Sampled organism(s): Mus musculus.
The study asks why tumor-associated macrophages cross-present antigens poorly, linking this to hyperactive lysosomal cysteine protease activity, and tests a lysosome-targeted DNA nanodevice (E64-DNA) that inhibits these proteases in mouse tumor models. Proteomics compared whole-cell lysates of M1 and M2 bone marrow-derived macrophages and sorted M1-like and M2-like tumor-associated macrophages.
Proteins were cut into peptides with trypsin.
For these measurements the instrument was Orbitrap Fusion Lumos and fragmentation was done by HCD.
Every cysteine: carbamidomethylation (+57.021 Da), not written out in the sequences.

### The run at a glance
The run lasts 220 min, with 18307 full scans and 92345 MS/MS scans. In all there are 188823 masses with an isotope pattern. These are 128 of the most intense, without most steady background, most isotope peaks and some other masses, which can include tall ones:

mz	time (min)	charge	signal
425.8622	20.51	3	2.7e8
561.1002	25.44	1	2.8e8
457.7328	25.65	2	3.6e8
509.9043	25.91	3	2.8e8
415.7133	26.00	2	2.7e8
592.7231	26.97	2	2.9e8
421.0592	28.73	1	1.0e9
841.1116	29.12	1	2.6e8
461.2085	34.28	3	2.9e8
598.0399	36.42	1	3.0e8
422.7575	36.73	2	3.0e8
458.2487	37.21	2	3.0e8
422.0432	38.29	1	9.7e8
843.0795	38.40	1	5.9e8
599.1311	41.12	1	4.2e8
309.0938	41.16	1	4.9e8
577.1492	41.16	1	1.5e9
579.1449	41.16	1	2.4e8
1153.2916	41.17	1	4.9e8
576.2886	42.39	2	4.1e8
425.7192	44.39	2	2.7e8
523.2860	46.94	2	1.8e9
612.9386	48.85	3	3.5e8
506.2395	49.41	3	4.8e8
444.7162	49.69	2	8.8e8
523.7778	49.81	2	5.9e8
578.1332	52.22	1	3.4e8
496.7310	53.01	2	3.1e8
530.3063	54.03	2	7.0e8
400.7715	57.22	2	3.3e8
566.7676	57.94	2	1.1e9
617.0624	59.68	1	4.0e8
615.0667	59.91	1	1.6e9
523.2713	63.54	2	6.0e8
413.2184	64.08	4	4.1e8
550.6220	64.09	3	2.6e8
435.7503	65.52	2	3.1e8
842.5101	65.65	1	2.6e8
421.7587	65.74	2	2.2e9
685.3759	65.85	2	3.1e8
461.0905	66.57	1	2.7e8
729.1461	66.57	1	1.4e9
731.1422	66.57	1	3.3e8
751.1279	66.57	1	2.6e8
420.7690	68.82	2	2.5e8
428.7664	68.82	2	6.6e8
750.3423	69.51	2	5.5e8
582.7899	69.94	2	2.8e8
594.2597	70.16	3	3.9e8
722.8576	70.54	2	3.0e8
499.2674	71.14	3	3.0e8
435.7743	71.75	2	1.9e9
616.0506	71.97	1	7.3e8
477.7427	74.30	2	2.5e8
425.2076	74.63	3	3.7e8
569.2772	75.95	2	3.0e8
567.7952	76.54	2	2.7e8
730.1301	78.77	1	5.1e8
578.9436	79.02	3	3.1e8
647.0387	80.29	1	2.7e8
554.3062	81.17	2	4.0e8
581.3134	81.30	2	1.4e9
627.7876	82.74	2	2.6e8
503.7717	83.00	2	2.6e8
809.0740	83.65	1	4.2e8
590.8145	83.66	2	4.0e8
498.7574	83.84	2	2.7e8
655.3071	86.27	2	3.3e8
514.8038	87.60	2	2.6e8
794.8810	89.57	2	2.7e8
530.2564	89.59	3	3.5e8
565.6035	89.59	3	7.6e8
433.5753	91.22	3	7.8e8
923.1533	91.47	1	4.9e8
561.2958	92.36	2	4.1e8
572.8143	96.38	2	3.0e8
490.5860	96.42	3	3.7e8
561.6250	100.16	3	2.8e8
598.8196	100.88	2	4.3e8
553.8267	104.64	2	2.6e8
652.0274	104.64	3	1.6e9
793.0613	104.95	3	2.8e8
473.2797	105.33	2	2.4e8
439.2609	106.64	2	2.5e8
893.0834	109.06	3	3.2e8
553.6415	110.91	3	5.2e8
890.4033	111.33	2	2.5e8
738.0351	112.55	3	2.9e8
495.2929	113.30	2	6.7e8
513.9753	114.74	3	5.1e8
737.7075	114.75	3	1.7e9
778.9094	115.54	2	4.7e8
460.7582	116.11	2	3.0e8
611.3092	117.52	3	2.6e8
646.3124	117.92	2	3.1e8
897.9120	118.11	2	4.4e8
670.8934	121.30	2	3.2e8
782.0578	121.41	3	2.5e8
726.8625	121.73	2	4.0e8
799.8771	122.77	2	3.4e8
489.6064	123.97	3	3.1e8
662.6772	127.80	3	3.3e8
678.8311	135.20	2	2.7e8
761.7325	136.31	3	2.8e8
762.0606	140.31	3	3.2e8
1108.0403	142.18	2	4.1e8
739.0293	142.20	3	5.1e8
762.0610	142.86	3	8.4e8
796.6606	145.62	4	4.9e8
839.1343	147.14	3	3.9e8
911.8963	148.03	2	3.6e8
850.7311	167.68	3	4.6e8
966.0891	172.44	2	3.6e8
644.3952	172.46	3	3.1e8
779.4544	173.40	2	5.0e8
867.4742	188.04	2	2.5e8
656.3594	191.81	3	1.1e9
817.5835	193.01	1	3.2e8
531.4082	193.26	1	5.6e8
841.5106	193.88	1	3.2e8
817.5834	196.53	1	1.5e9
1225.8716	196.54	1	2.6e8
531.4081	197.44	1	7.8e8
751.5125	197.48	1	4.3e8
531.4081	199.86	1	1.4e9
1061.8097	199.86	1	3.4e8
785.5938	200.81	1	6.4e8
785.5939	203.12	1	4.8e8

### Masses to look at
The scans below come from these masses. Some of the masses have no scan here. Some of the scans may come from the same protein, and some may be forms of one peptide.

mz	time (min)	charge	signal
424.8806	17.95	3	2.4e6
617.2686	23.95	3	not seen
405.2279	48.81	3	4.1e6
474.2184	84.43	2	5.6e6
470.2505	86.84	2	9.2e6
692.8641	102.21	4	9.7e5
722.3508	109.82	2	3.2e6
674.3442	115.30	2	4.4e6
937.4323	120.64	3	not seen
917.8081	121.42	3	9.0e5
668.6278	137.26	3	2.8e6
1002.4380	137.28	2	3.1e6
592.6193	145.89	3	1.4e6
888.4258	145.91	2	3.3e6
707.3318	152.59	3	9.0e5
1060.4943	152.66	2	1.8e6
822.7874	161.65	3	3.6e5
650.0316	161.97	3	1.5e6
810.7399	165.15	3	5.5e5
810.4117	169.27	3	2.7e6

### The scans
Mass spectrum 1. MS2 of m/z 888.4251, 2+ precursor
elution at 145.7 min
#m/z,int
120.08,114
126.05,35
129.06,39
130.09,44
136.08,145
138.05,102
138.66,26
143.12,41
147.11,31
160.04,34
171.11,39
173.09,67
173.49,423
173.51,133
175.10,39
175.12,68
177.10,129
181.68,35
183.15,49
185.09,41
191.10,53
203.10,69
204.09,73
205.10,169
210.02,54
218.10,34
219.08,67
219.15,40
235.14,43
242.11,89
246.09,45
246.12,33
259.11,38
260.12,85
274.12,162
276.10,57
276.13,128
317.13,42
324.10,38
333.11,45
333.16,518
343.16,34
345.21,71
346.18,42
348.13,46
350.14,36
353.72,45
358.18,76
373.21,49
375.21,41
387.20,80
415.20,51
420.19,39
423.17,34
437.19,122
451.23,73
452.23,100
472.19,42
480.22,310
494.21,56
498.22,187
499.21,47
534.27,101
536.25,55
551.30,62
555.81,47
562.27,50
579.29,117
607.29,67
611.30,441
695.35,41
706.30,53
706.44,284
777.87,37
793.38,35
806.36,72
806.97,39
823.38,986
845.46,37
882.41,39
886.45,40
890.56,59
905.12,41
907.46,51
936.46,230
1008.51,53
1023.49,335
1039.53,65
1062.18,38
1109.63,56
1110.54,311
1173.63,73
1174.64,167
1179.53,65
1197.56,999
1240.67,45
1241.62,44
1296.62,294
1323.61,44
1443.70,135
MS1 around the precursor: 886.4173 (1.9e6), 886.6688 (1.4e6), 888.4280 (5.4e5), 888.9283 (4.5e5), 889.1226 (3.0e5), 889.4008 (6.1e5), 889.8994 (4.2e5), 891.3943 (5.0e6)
Peak assignments: 175.12 is y1 +R, 498.22 is y3 +CY, 611.30 is y4 +I, 823.38 is y6 +PD, 936.46 is y7 +L, 1023.49 is y8 +S, 1197.56 is y10 +SS, 1296.62 is y11 +V, 1443.70 is y12 +F, 205.10 is b2 +GF, 333.16 is b3 +Q, 480.22 is b4 +F, 579.29 is b5 +V, 806.36 is y6-NH3, 777.87 is y13-NH3 2+, 562.27 is b5-NH3, 177.10 is a2, 452.23 is a4, 551.30 is a5, 246.12 is internal IC-CO, 274.12 is internal IC, 276.13 is internal FQ, 324.10 is internal CY, 375.21 is internal QFV, 437.19 is internal ICY, 120.08 is imm F, 136.08 is imm Y
What it could be: {"GFQFVSSSLPDICYR": "high"}
Source protein: CCHC-type zinc finger nucleic acid binding protein (Cnbp, P53996)

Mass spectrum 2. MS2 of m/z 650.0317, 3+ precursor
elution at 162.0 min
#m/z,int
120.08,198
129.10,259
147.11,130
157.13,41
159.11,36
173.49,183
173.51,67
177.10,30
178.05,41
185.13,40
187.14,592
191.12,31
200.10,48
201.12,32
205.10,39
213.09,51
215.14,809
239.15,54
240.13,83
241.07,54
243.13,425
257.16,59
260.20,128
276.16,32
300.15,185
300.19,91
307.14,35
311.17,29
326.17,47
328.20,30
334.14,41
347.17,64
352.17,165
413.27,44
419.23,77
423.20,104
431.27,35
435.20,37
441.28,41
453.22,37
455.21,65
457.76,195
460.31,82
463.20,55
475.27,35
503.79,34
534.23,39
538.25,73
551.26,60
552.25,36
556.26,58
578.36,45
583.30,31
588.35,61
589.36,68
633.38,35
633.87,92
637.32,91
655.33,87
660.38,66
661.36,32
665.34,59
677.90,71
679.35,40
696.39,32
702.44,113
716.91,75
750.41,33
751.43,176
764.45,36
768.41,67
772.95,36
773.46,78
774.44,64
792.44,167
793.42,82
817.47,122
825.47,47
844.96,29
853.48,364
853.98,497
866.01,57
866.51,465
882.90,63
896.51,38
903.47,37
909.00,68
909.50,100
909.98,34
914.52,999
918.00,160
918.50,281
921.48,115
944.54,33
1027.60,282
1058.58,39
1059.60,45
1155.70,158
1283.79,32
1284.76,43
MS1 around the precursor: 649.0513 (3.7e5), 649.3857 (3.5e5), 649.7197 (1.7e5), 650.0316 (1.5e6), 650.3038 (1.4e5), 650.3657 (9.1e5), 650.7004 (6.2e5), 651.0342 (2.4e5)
Peak assignments: 147.11 is y1 +K, 260.20 is y2 +I, 460.31 is y4 +TV, 589.36 is y5 +E, 702.44 is y6 +L, 817.47 is y7 +D, 914.52 is y8 +P, 457.76 is y8 2+, 1027.60 is y9 +L, 1155.70 is y10 +K, 578.36 is y10 2+, 677.90 is y12 2+ +AQ, 751.43 is y13 2+ +F, 853.48 is y15 2+ +GF, 918.00 is y16 2+ +E, 243.13 is b2 +LE, 300.15 is b3 +G, 665.34 is b6 +FFA, 921.48 is b8 +QK, 844.96 is b15 2+, 129.10 is y1-H2O, 896.51 is y8-H2O, 633.38 is y11-H2O 2+, 633.87 is y11-NH3 2+, 909.00 is y16-H2O 2+, 909.50 is y16-NH3 2+, 903.47 is b8-H2O, 215.14 is a2, 177.10 is internal GF-CO, 200.10 is internal AQ, 201.12 is internal TV, 205.10 is internal GF, 213.09 is internal PD, 257.16 is internal QK, 326.17 is internal LPD, 328.20 is internal AQK, 334.14 is internal EGF, 347.17 is internal FAQ, 352.17 is internal GFF, 423.20 is internal GFFA, 441.28 is internal AQKL, 455.21 is internal PDLE, 475.27 is internal FAQK, 556.26 is internal PDLET, 655.33 is internal PDLETV, 120.08 is imm F, 853.98 is y15 2+ isotope, 918.50 is y16 2+ isotope
What it could be: {"LEGFFAQKLPDLETVIK": "high"}
Source protein: Deoxyribonuclease-2-alpha (Dnase2, P56542)

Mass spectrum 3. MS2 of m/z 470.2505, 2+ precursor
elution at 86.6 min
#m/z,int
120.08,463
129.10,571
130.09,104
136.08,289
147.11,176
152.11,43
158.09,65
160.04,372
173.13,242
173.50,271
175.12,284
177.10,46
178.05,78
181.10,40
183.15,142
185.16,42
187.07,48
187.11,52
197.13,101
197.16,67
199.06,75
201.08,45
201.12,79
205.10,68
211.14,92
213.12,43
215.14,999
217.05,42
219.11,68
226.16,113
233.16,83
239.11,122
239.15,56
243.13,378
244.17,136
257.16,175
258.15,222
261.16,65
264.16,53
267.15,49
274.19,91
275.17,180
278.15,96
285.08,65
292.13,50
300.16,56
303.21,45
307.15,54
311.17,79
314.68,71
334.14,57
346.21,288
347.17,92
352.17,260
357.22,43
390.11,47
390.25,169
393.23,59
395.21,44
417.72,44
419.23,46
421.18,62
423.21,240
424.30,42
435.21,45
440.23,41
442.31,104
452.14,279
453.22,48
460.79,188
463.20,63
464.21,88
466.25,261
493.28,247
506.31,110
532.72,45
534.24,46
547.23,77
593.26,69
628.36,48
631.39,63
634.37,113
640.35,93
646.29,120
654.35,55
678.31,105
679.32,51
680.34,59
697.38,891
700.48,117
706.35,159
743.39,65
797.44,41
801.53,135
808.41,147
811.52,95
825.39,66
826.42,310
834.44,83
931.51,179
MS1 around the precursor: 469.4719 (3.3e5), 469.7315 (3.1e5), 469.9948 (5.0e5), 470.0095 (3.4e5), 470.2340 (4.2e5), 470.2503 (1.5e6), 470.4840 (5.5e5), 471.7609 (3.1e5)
Relative to scan 2, the neutral mass is about 1008.59 Da lighter. The peaks in common include that scan's b2, b3 and y1.
Peak assignments: 147.11 is y1 +K, 275.17 is y2 +Q, 346.21 is y3 +A, 493.28 is y4 +F, 640.35 is y5 +F, 697.38 is y6 +G, 826.42 is y7 +E, 243.13 is b2 +LE, 300.16 is b3 +G, 129.10 is y1-H2O, 130.09 is y1-NH3, 257.16 is y2-H2O, 258.15 is y2-NH3, 680.34 is y6-NH3, 808.41 is y7-H2O, 215.14 is a2, 334.14 is internal EGF, 347.17 is internal FAQ, 352.17 is internal GFF, 423.21 is internal GFFA, 120.08 is imm F
What it could be: {"LEGFFAQK": "high"}
Source protein: Deoxyribonuclease-2-alpha (Dnase2, P56542)

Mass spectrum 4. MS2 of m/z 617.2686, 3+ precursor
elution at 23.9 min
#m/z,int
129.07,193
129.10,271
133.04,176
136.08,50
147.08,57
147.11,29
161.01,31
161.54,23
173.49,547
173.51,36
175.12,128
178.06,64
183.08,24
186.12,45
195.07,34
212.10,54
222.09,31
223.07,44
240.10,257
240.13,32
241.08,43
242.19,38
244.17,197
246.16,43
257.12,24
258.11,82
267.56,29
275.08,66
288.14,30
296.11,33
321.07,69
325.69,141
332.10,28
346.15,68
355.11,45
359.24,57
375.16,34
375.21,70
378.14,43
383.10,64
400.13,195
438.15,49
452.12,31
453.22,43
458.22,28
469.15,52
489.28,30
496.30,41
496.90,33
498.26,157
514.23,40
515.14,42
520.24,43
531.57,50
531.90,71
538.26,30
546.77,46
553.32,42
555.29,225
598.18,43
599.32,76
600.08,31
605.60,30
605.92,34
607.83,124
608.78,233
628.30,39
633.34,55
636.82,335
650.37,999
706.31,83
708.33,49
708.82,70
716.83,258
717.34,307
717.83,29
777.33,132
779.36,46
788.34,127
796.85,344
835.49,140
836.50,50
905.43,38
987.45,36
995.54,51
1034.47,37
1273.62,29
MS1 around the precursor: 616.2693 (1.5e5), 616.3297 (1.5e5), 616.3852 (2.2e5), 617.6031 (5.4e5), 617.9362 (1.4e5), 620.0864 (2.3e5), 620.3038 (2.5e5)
Peak assignments: 175.12 is y1 +R, 246.16 is y2 +A, 359.24 is y3 +L, 496.30 is y4 +H, 553.32 is y5 +G, 650.37 is y6 +P, 325.69 is y6 2+, 835.49 is y8 +GK, 995.54 is y9 +C, 498.26 is y9 2+, 555.29 is y10 2+ +N, 636.82 is y11 2+ +Y, 716.83 is y12 2+ +C, 796.85 is y13 2+ +C, 531.57 is y13 3+, 258.11 is b2 +EQ, 633.34 is y6-NH3, 546.77 is y10-NH3 2+, 628.30 is y11-NH3 2+, 708.33 is y12-NH3 2+, 788.34 is y13-NH3 2+, 240.10 is b2-H2O, 241.08 is b2-NH3, 400.13 is b3-H2O, 186.12 is internal GK, 275.08 is internal NC, 321.07 is internal CC, 332.10 is internal NCG, 346.15 is internal CGK, 438.15 is internal CYN, 598.18 is internal CCYN, 133.04 is imm C(cam), 136.08 is imm Y, 531.90 is y13 3+ isotope, 717.34 is y12 2+ isotope
What it could be: {"EQCCYNCGKPGHLAR": "high"}
Source protein: CCHC-type zinc finger nucleic acid binding protein (Cnbp, P53996)

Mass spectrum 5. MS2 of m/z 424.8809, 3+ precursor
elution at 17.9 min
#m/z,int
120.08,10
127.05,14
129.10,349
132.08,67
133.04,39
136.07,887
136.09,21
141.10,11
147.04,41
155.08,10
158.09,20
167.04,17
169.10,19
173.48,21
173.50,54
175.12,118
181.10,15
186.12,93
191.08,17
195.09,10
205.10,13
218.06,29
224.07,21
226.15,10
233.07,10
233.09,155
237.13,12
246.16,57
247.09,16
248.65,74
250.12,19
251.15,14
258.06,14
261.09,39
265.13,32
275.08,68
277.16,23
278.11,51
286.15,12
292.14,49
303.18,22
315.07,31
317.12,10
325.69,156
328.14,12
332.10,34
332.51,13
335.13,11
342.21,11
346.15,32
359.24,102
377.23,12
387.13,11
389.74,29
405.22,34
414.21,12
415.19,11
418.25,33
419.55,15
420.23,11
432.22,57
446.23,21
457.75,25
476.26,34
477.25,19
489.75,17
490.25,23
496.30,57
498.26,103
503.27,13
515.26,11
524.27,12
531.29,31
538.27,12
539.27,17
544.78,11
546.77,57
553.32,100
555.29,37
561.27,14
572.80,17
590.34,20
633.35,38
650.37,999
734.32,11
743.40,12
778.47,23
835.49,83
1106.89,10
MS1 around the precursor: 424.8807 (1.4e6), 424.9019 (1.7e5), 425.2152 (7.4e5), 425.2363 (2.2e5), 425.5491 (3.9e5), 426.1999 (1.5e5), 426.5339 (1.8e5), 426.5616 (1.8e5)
Against scan 4, the neutral mass is about 577.16 Da lighter. The peaks in common include that scan's y3, y4, y5, y6, y6 2+, y8, y9 2+ and y10 2+.
Peak assignments: 175.12 is y1 +R, 246.16 is y2 +A, 359.24 is y3 +L, 496.30 is y4 +H, 248.65 is y4 2+, 553.32 is y5 +G, 277.16 is y5 2+, 650.37 is y6 +P, 325.69 is y6 2+, 778.47 is y7 +K, 389.74 is y7 2+, 835.49 is y8 +G, 418.25 is y8 2+, 498.26 is y9 2+ +C, 332.51 is y9 3+, 555.29 is y10 2+ +N, 278.11 is b2 +YN, 158.09 is y1-NH3, 342.21 is y3-NH3, 633.35 is y6-NH3, 489.75 is y9-NH3 2+, 546.77 is y10-NH3 2+, 261.09 is b2-NH3, 250.12 is a2, 155.08 is internal PG, 186.12 is internal GK, 195.09 is internal GH, 218.06 is internal CG, 226.15 is internal KP, 247.09 is internal NC-CO, 251.15 is internal HL, 275.08 is internal NC, 292.14 is internal PGH, 332.10 is internal NCG, 346.15 is internal CGK, 405.22 is internal PGHL, 476.26 is internal PGHLA, 133.04 is imm C(cam), 136.07 is imm Y
What it could be: {"YNCGKPGHLAR": "high"}
Source protein: CCHC-type zinc finger nucleic acid binding protein (Cnbp, P53996)

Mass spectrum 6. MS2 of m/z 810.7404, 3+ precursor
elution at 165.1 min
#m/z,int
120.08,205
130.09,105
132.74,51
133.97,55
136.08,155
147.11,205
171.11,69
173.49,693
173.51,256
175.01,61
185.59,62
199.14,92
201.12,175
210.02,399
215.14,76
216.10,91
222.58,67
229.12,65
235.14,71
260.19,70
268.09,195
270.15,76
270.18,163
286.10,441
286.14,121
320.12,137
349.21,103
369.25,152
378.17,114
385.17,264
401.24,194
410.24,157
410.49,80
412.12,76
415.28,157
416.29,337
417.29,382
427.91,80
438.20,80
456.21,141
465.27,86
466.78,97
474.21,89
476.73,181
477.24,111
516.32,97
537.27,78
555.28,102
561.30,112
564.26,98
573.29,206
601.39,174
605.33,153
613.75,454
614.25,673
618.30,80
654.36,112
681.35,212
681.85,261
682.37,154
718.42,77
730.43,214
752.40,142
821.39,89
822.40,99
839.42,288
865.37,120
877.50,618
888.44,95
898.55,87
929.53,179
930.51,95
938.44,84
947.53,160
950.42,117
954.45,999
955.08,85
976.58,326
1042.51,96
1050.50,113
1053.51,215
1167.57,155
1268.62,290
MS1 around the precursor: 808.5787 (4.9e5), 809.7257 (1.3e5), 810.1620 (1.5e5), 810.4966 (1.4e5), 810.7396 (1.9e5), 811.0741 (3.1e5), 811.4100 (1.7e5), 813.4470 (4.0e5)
Peak assignments: 147.11 is y1 +K, 349.21 is y3 +TT, 605.33 is y5 +QQ, 752.40 is y6 +F, 839.42 is y7 +S, 954.45 is y8 +N(deam), 1053.51 is y9 +V, 1167.57 is y10 +N, 1268.62 is y11 +T, 474.21 is b5, 573.29 is b6 +V, 130.09 is y1-NH3, 822.40 is y7-NH3, 821.39 is y14-H2O 2+, 286.10 is b3-H2O, 385.17 is b4-H2O, 456.21 is b5-H2O, 555.28 is b6-H2O, 654.36 is b7-H2O, 270.18 is internal VAV, 369.25 is internal VAVV, 378.17 is internal VYD, 120.08 is imm F, 136.08 is imm Y
What it could be: {"DSTVAVVVYDITNVN(deam)SFQQTTK": "high"}
Source protein: Ras-related protein Rab-6A (Rab6a, P35279)

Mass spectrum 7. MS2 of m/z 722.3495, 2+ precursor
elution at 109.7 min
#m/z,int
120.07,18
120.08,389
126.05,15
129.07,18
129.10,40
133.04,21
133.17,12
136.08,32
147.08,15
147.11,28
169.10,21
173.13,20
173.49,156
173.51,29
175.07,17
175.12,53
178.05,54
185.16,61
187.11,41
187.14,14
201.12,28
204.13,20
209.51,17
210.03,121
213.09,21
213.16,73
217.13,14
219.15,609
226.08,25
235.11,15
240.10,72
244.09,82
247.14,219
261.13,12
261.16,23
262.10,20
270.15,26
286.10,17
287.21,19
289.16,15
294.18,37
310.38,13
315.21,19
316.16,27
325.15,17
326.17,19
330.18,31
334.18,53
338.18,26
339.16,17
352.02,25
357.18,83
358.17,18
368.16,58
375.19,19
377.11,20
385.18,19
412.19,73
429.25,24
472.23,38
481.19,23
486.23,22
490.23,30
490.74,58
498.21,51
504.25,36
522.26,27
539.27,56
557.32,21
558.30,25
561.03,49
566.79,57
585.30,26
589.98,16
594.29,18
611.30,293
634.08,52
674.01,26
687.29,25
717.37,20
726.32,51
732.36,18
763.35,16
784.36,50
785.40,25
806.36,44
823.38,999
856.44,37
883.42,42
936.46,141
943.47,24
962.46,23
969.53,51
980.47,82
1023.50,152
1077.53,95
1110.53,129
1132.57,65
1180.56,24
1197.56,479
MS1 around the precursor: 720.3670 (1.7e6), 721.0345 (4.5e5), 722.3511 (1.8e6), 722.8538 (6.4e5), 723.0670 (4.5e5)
Compared with scan 1, this peptide measures about 332.15 Da lighter. Shared peaks include that scan's y1, y3, y4, y6, y7, y8 and y10. Moved by the same mass: scan 1's b5 to 247.14 (b2 here).
Peak assignments: 175.12 is y1 +R, 338.18 is y2 +Y, 498.21 is y3 +C, 611.30 is y4 +I, 726.32 is y5 +D, 823.38 is y6 +P, 412.19 is y6 2+, 936.46 is y7 +L, 1023.50 is y8 +S, 1110.53 is y9 +S, 1197.56 is y10 +S, 247.14 is b2 +FV, 334.18 is b3 +S, 481.19 is y3-NH3, 806.36 is y6-NH3, 316.16 is b3-H2O, 490.23 is b5-H2O, 219.15 is a2, 147.08 is internal SS-CO, 169.10 is internal VS-H2O, 173.13 is internal SL-CO, 175.07 is internal SS, 187.11 is internal VS, 201.12 is internal SL, 213.09 is internal PD, 244.09 is internal SSS-H2O, 262.10 is internal SSS, 375.19 is internal SSSL, 120.08 is imm F, 133.04 is imm C(cam), 136.08 is imm Y
What it could be: {"FVSSSLPDICYR": "high"}
Source protein: CCHC-type zinc finger nucleic acid binding protein (Cnbp, P53996)

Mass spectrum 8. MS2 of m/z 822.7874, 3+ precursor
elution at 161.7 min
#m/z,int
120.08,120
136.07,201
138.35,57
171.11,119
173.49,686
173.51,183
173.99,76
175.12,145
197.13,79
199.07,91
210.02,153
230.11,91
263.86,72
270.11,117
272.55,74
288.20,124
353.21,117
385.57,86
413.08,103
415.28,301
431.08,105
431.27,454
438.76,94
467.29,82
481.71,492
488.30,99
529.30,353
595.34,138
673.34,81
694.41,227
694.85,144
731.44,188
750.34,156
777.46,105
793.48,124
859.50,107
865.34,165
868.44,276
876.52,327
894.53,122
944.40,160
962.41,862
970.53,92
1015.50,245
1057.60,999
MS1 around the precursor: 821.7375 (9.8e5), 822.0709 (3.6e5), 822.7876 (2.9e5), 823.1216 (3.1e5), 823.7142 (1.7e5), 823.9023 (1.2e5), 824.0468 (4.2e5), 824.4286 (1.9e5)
Peak assignments: 175.12 is y1 +R, 288.20 is y2 +L, 731.44 is y6, 859.50 is y7 +Q, 1057.60 is y9 +PT, 529.30 is y9 2+, 197.13 is b2 +VP, 694.41 is b7, 793.48 is b8 +V, 894.53 is b9 +T, 876.52 is b9-H2O, 595.34 is internal PAALLE
What it could be: {"VPAALLEVTVADTEPTQTQTLLR": "fairly high"}
Source protein: Piezo-type mechanosensitive ion channel component 1 (Piezo1, E2JF22)

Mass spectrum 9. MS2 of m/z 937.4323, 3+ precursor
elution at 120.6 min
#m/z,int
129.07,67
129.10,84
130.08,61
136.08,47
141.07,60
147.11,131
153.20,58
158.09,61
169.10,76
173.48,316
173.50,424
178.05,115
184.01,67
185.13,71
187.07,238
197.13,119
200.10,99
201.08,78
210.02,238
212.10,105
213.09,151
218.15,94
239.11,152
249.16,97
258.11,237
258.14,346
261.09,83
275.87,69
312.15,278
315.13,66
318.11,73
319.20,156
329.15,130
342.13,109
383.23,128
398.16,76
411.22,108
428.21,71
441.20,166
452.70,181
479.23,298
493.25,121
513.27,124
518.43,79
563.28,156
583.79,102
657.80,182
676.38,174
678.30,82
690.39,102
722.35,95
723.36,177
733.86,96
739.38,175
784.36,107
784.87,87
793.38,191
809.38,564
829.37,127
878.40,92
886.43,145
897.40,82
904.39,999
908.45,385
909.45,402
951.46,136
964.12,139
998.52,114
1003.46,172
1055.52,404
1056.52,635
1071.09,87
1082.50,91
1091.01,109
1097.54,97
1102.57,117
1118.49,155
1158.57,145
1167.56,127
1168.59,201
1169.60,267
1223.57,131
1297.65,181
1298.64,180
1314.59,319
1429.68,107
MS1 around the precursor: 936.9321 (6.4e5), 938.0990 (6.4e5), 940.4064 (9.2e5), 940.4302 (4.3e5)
Peak assignments: 678.30 is y6, 904.39 is y8 +PE, 452.70 is y8 2+, 1003.46 is y9 +V, 1118.49 is y10 +D, 1314.59 is y12 +PV, 657.80 is y12 2+, 201.08 is b2 +AE, 329.15 is b3 +Q, 513.27 is b5 +LA, 829.37 is b9, 158.09 is y1-NH3
What it could be: {"AEQLASGGDLNPDVEPVDVPEDEMAGR": "fairly high"}
Source protein: Piezo-type mechanosensitive ion channel component 1 (Piezo1, E2JF22)
Apparently also in the isolation window: GEAGEMELFVSTQNTMK (2+, m/z 936.43): 147.11 is y1, 187.07 is b2, 258.11 is b3, 315.13 is b4, 493.25 is y4, 722.35 is y6, 809.38 is y7, 908.45 is y8, 1055.52 is y9, 1297.65 is y11

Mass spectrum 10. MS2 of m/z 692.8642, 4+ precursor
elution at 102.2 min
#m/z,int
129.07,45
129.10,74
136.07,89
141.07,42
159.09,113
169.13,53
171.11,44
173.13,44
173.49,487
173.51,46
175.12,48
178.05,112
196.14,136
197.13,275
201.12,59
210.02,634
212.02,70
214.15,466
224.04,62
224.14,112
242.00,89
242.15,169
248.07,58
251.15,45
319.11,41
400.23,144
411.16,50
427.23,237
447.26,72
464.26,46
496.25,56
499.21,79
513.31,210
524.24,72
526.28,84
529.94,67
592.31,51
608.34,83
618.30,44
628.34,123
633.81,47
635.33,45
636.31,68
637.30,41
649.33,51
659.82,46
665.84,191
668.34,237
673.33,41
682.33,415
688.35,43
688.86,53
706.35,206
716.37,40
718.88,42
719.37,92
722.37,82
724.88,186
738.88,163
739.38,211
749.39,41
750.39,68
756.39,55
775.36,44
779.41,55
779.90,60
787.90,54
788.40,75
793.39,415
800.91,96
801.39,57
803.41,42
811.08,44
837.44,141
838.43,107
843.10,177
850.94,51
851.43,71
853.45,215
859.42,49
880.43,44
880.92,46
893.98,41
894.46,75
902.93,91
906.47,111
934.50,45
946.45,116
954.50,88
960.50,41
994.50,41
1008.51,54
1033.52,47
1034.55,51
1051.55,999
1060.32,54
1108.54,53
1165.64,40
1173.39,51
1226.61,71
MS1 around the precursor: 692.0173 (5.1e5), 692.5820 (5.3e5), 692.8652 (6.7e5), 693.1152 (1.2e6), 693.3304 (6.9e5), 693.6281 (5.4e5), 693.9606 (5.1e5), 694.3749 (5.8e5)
Peak assignments: 175.12 is y1 +R, 400.23 is y3 +PQ, 513.31 is y4 +L, 628.34 is y5 +D, 756.39 is y6 +Q, 853.45 is y7 +P, 427.23 is y7 2+, 954.50 is y8 +T, 1051.55 is y9 +P, 526.28 is y9 2+, 787.90 is y14 2+, 837.44 is y15 2+ +V, 893.98 is y16 2+ +L, 843.10 is y24 3+, 242.15 is b2 +QL, 739.38 is y6-NH3, 1034.55 is y9-NH3, 224.14 is b2-H2O, 851.43 is b9-NH3, 850.94 is b17-NH3 2+, 214.15 is a2, 688.35 is precursor-H2O 4+, 411.16 is internal TGDH, 499.21 is internal PSAGAD, 788.40 is y14 2+ isotope
What it could be: {"QLPSAGADKNLVTGDHIPTPQDLPQR": "fairly high"}
Source protein: Alpha-endosulfine (Ensa, P60840)

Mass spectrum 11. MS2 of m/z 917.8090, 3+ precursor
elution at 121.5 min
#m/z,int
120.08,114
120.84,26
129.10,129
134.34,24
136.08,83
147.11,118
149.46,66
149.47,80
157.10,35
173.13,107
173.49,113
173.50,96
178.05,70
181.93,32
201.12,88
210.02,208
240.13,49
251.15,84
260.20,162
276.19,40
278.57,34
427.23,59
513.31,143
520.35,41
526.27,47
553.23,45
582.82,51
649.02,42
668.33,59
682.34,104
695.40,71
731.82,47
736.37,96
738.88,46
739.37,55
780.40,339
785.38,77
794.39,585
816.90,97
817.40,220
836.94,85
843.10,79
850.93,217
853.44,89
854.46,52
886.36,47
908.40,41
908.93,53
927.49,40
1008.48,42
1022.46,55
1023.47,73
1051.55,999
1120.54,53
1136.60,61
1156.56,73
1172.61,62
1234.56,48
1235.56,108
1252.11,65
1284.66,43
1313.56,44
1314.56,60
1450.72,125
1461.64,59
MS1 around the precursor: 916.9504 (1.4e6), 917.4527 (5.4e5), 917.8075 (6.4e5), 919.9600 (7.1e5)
Relative to scan 10, the neutral mass is about 17.02 Da lighter. Shared peaks include scan 10's y4, y7 2+, y9, y9 2+ and y24 3+.
Peak assignments: 513.31 is y4, 427.23 is y7 2+ +PQD, 1051.55 is y9 +PT, 526.27 is y9 2+, 582.82 is y10 2+ +I, 1136.60 is y21 2+, 843.10 is y24 3+ +PSA, 1450.72 is b15, 794.39 is b16 2+ +H, 850.93 is b17 2+ +I, 739.37 is y6-NH3, 1284.66 is y11-NH3, 785.38 is b16-H2O 2+
What it could be: {"(pyro)-QLPSAGADKNLVTGDHIPTPQDLPQR": "low"}
Source protein: Alpha-endosulfine (Ensa, P60840), if the peptide is right

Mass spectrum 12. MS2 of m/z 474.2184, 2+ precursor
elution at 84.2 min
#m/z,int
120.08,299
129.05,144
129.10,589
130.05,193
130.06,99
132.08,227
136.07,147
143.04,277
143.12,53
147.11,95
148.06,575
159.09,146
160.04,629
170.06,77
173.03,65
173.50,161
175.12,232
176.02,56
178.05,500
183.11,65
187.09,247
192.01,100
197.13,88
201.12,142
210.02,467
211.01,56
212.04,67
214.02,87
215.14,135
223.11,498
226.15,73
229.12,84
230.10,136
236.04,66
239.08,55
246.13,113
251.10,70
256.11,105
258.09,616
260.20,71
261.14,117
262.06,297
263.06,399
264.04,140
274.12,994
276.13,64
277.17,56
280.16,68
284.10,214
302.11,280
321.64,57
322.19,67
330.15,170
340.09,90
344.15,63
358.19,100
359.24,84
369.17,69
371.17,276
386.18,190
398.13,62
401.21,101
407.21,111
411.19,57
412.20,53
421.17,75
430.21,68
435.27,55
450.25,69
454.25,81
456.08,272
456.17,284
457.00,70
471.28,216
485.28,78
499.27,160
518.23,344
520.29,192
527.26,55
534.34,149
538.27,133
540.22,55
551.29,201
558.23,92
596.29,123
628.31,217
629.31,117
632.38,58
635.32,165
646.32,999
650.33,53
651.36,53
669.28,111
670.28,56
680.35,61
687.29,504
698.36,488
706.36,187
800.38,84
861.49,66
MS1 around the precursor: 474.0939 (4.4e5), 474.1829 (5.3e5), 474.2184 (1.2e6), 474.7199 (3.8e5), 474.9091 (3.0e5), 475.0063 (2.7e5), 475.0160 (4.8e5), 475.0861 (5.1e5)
Peak assignments: 148.06 is y1 +E, 261.14 is y2 +I, 421.17 is y3 +C, 518.23 is y4 +P, 646.32 is y5 +K, 302.11 is b2 +DW, 430.21 is b3 +K, 527.26 is b4 +P, 687.29 is b5 +C, 344.15 is b5 2+, 800.38 is b6 +I, 130.05 is y1-H2O, 628.31 is y5-H2O, 629.31 is y5-NH3, 284.10 is b2-H2O, 412.20 is b3-H2O, 669.28 is b5-H2O, 670.28 is b5-NH3, 274.12 is a2, 499.27 is a4, 371.17 is internal PCI, 386.18 is internal KPC, 159.09 is imm W
What it could be: {"DWKPCIE": "fairly high"}
Source protein: Deoxyribonuclease-2-alpha (Dnase2, P56542)

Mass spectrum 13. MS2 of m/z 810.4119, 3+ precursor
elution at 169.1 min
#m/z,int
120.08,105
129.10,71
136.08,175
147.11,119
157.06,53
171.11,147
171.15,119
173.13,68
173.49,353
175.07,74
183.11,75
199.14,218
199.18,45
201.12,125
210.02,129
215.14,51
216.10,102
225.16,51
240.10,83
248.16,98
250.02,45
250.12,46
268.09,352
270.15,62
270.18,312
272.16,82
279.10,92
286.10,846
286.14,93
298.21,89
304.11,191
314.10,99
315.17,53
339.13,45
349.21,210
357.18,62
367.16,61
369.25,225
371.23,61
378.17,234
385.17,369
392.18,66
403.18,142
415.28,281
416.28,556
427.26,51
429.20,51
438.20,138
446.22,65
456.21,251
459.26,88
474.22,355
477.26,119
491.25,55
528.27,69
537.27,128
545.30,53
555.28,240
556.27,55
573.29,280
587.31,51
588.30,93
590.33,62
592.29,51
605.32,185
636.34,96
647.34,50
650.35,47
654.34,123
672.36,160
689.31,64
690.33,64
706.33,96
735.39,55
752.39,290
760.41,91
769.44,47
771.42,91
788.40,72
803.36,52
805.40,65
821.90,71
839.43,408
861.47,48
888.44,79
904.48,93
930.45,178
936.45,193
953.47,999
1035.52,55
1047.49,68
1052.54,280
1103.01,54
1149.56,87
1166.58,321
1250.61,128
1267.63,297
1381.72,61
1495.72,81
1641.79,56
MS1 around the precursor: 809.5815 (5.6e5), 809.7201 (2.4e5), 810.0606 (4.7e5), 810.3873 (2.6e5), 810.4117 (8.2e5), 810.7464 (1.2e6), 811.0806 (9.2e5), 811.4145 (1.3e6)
Against scan 6, the neutral mass is about 0.99 Da lighter. Shared peaks include that scan's b5, b6, y1, y3, y5, y6 and y7. Shifted by that mass: that scan's y8 to 953.47, y9 to 1052.54, y10 to 1166.58, y11 to 1267.63.
Peak assignments: 147.11 is y1 +K, 248.16 is y2 +T, 349.21 is y3 +T, 605.32 is y5 +QQ, 752.39 is y6 +F, 839.43 is y7 +S, 953.47 is y8 +N, 1052.54 is y9 +V, 1166.58 is y10 +N, 1267.63 is y11 +T, 304.11 is b3 +DST, 403.18 is b4 +V, 474.22 is b5 +A, 573.29 is b6 +V, 672.36 is b7 +V, 771.42 is b8 +V, 129.10 is y1-H2O, 459.26 is y4-H2O, 587.31 is y5-H2O, 588.30 is y5-NH3, 936.45 is y8-NH3, 1035.52 is y9-NH3, 1250.61 is y11-NH3, 1641.79 is y14-NH3, 286.10 is b3-H2O, 385.17 is b4-H2O, 456.21 is b5-H2O, 555.28 is b6-H2O, 654.34 is b7-H2O, 175.07 is a2, 446.22 is a5, 171.11 is internal VA, 171.15 is internal VV-CO, 173.13 is internal TV-CO, 183.11 is internal TV-H2O, 199.14 is internal VV, 201.12 is internal TV, 215.14 is internal IT, 216.10 is internal TN, 270.18 is internal VAV, 272.16 is internal TVA, 279.10 is internal YD, 298.21 is internal VVV, 315.17 is internal TNV, 369.25 is internal VAVV, 371.23 is internal TVAV, 378.17 is internal VYD, 392.18 is internal YDI, 491.25 is internal VYDI, 120.08 is imm F, 136.08 is imm Y
What it could be: {"DSTVAVVVYDITNVNSFQQTTK": "high"}
Source protein: Ras-related protein Rab-6A (Rab6a, P35279)

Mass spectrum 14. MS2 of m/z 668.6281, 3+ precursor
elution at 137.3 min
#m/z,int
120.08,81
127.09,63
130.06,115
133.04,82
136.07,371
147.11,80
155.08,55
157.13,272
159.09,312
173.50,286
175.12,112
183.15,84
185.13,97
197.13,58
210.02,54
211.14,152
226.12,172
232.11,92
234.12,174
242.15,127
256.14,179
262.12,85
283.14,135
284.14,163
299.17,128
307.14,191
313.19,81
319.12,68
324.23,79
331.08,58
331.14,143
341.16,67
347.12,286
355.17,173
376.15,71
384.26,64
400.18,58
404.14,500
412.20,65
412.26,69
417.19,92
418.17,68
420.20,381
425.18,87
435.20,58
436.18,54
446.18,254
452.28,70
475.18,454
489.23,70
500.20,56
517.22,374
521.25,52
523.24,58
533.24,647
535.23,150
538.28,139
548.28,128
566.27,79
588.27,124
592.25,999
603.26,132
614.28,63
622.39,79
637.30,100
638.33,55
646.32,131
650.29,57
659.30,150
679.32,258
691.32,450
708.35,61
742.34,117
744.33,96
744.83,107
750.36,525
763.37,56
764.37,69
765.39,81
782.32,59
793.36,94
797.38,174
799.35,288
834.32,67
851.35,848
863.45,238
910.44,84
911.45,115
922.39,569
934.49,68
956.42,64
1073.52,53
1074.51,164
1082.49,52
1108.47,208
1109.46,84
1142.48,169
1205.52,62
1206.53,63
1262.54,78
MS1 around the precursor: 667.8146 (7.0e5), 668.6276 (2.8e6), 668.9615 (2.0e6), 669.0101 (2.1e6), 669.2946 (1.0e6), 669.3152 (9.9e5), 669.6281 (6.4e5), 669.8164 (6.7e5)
Peak assignments: 175.12 is y1 +R, 420.20 is y3 +MN, 535.23 is y4 +D, 592.25 is y5 +G, 691.32 is y6 +V, 851.35 is y7 +C, 922.39 is y8 +A, 1108.47 is y9 +W, 1205.52 is y10 +P, 603.26 is y10 2+, 1262.54 is y11 +G, 744.33 is y13 2+ +PQ, 347.12 is b2 +WC, 446.18 is b3 +V, 517.22 is b4 +A, 614.28 is b5 +P, 742.34 is b6 +Q, 799.35 is b7 +G, 1082.49 is b9 +PW, 834.32 is y7-NH3, 782.32 is b7-NH3, 319.12 is a2, 489.23 is a4, 283.14 is internal PQG, 331.14 is internal CVA, 341.16 is internal GPW, 355.17 is internal PWA, 412.20 is internal GPWA, 566.27 is internal PQGPW, 637.30 is internal PQGPWA, 133.04 is imm C(cam), 159.09 is imm W, 744.83 is y13 2+ isotope, 1206.53 is y10 isotope
What it could be: {"WCVAPQGPWACVGDMNR": "high"}
Source protein: Deoxyribonuclease-2-alpha (Dnase2, P56542)
Apparently also in the isolation window: AIGAVPLIQGEYM(ox)IPCEK (3+, m/z 669.01): 147.11 is y1, 185.13 is b2, 242.15 is b3, 313.19 is b4, 412.26 is b5, 533.24 is y4, 622.39 is b7, 646.32 is y5, 793.36 is y6, 956.42 is y7, 1142.48 is y9

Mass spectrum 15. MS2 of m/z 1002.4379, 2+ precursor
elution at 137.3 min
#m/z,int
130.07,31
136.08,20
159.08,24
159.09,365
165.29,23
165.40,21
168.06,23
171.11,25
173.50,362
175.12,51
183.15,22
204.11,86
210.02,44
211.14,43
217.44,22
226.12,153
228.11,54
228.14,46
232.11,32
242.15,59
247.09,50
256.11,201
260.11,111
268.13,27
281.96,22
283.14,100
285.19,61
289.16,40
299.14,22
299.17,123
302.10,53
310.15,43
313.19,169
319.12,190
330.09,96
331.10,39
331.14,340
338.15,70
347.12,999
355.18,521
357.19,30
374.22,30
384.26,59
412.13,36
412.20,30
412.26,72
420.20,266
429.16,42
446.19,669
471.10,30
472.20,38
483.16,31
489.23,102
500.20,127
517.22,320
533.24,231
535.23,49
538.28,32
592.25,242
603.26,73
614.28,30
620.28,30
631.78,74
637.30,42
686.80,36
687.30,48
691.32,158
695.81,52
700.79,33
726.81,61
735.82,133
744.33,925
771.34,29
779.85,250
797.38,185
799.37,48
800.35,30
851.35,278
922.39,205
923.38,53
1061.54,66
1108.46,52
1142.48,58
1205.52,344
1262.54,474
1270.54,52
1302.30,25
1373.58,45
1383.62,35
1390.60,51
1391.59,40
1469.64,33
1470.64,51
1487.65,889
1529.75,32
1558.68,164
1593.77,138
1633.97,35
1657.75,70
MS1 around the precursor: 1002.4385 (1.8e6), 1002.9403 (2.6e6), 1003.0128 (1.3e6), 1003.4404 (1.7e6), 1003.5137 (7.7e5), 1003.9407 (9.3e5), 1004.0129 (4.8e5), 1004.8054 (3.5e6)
Same neutral mass as scan 14, at another charge and at about the same time. Recurring here: that scan's y6, y7, y8, y9, y10, y10 2+, y11 and y13 2+.
Peak assignments: 175.12 is y1 +R, 289.16 is y2 +N, 420.20 is y3 +M, 535.23 is y4 +D, 592.25 is y5 +G, 691.32 is y6 +V, 851.35 is y7 +C, 922.39 is y8 +A, 1108.46 is y9 +W, 1205.52 is y10 +P, 603.26 is y10 2+, 1262.54 is y11 +G, 631.78 is y11 2+, 1390.60 is y12 +Q, 695.81 is y12 2+, 1487.65 is y13 +P, 744.33 is y13 2+, 1558.68 is y14 +A, 779.85 is y14 2+, 1657.75 is y15 +V, 347.12 is b2 +WC, 446.19 is b3 +V, 517.22 is b4 +A, 614.28 is b5 +P, 799.37 is b7 +QG, 1469.64 is b13, 1373.58 is y12-NH3, 686.80 is y12-H2O 2+, 687.30 is y12-NH3 2+, 1470.64 is y13-NH3, 735.82 is y13-NH3 2+, 771.34 is y14-NH3 2+, 319.12 is a2, 489.23 is a4, 171.11 is internal VA, 226.12 is internal PQ, 232.11 is internal CV-CO, 260.11 is internal CV, 283.14 is internal PQG, 331.14 is internal CVA, 355.18 is internal PWA, 412.20 is internal GPWA, 159.09 is imm W
What it could be: {"WCVAPQGPWACVGDMNR": "high"}
Source protein: Deoxyribonuclease-2-alpha (Dnase2, P56542)
Apparently also in the isolation window: AIGAVPLIQGEYM(ox)IPCEK (2+, m/z 1003.01): 242.15 is b3, 313.19 is b4, 412.26 is b5, 533.24 is y4, 1142.48 is y9, 1270.54 is y10, 1383.62 is y11, 1593.77 is y13

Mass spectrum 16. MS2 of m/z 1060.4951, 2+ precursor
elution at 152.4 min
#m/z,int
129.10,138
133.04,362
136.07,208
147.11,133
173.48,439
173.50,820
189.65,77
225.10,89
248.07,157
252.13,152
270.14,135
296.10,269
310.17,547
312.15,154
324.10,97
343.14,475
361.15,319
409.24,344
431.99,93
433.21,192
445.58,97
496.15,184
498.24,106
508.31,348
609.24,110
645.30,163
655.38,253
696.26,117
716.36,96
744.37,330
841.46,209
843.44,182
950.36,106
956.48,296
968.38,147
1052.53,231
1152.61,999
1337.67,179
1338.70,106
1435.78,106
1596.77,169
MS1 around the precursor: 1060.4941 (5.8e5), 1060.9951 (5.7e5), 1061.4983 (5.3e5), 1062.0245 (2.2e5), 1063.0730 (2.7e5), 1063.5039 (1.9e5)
Peak assignments: 147.11 is y1 +K, 310.17 is y2 +Y, 409.24 is y3 +V, 508.31 is y4 +V, 655.38 is y5 +F, 841.46 is y6 +W, 956.48 is y7 +D, 1152.61 is y9 +PV, 1337.67 is y11 +GQ, 1596.77 is y14 +GDS, 361.15 is b3 +LSC, 696.26 is b6 +YGD, 968.38 is b9 +SGQ, 129.10 is y1-H2O, 343.14 is b3-H2O, 950.36 is b9-H2O, 248.07 is internal SC, 296.10 is internal CY-CO, 312.15 is internal PVD, 324.10 is internal CY, 496.15 is internal CYGD, 498.24 is internal PVDW, 645.30 is internal PVDWF, 744.37 is internal PVDWFV, 133.04 is imm C(cam), 136.07 is imm Y
What it could be: {"LSCYGDSGQPVDWFVVYK": "high"}
Source protein: Deoxyribonuclease-2-alpha (Dnase2, P56542)

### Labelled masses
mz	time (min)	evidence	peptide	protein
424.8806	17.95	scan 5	YNCGKPGHLAR	Cnbp
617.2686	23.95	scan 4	EQCCYNCGKPGHLAR	Cnbp
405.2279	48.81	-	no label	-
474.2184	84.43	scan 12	DWKPCIE	Dnase2
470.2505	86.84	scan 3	LEGFFAQK	Dnase2
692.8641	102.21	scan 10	QLPSAGADKNLVTGDHIPTPQDLPQR	Ensa
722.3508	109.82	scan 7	FVSSSLPDICYR	Cnbp
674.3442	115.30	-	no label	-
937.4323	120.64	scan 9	AEQLASGGDLNPDVEPVDVPEDEMAGR	Piezo1
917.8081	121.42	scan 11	(pyro)-QLPSAGADKNLVTGDHIPTPQDLPQR (uncertain)	Ensa, if the peptide is right
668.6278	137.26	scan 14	WCVAPQGPWACVGDMNR	Dnase2
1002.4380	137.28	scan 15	WCVAPQGPWACVGDMNR	Dnase2
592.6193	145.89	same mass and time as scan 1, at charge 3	GFQFVSSSLPDICYR	Cnbp
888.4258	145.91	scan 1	GFQFVSSSLPDICYR	Cnbp
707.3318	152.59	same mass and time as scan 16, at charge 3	LSCYGDSGQPVDWFVVYK	Dnase2
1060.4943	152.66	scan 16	LSCYGDSGQPVDWFVVYK	Dnase2
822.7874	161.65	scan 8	VPAALLEVTVADTEPTQTQTLLR	Piezo1
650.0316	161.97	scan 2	LEGFFAQKLPDLETVIK	Dnase2
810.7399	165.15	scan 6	DSTVAVVVYDITNVN(deam)SFQQTTK	Rab6a
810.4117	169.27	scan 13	DSTVAVVVYDITNVNSFQQTTK	Rab6a

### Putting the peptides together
- Scans 1, 4, 5 and 7: 4 peptides of CCHC-type zinc finger nucleic acid binding protein (Cnbp, P53996). These scans cover residues 42-56 and 96-110 of its 178 residues.
- Scans 2, 3, 12, 14, 15 and 16: 5 peptides of Deoxyribonuclease-2-alpha (Dnase2, P56542). These scans cover residues 20-37, 188-204, 300-316 and 345-351 of its 353 residues.
- Scans 8 and 9: 2 peptides of Piezo-type mechanosensitive ion channel component 1 (Piezo1, E2JF22). These scans cover residues 550-572 and 1465-1491 of its 2547 residues.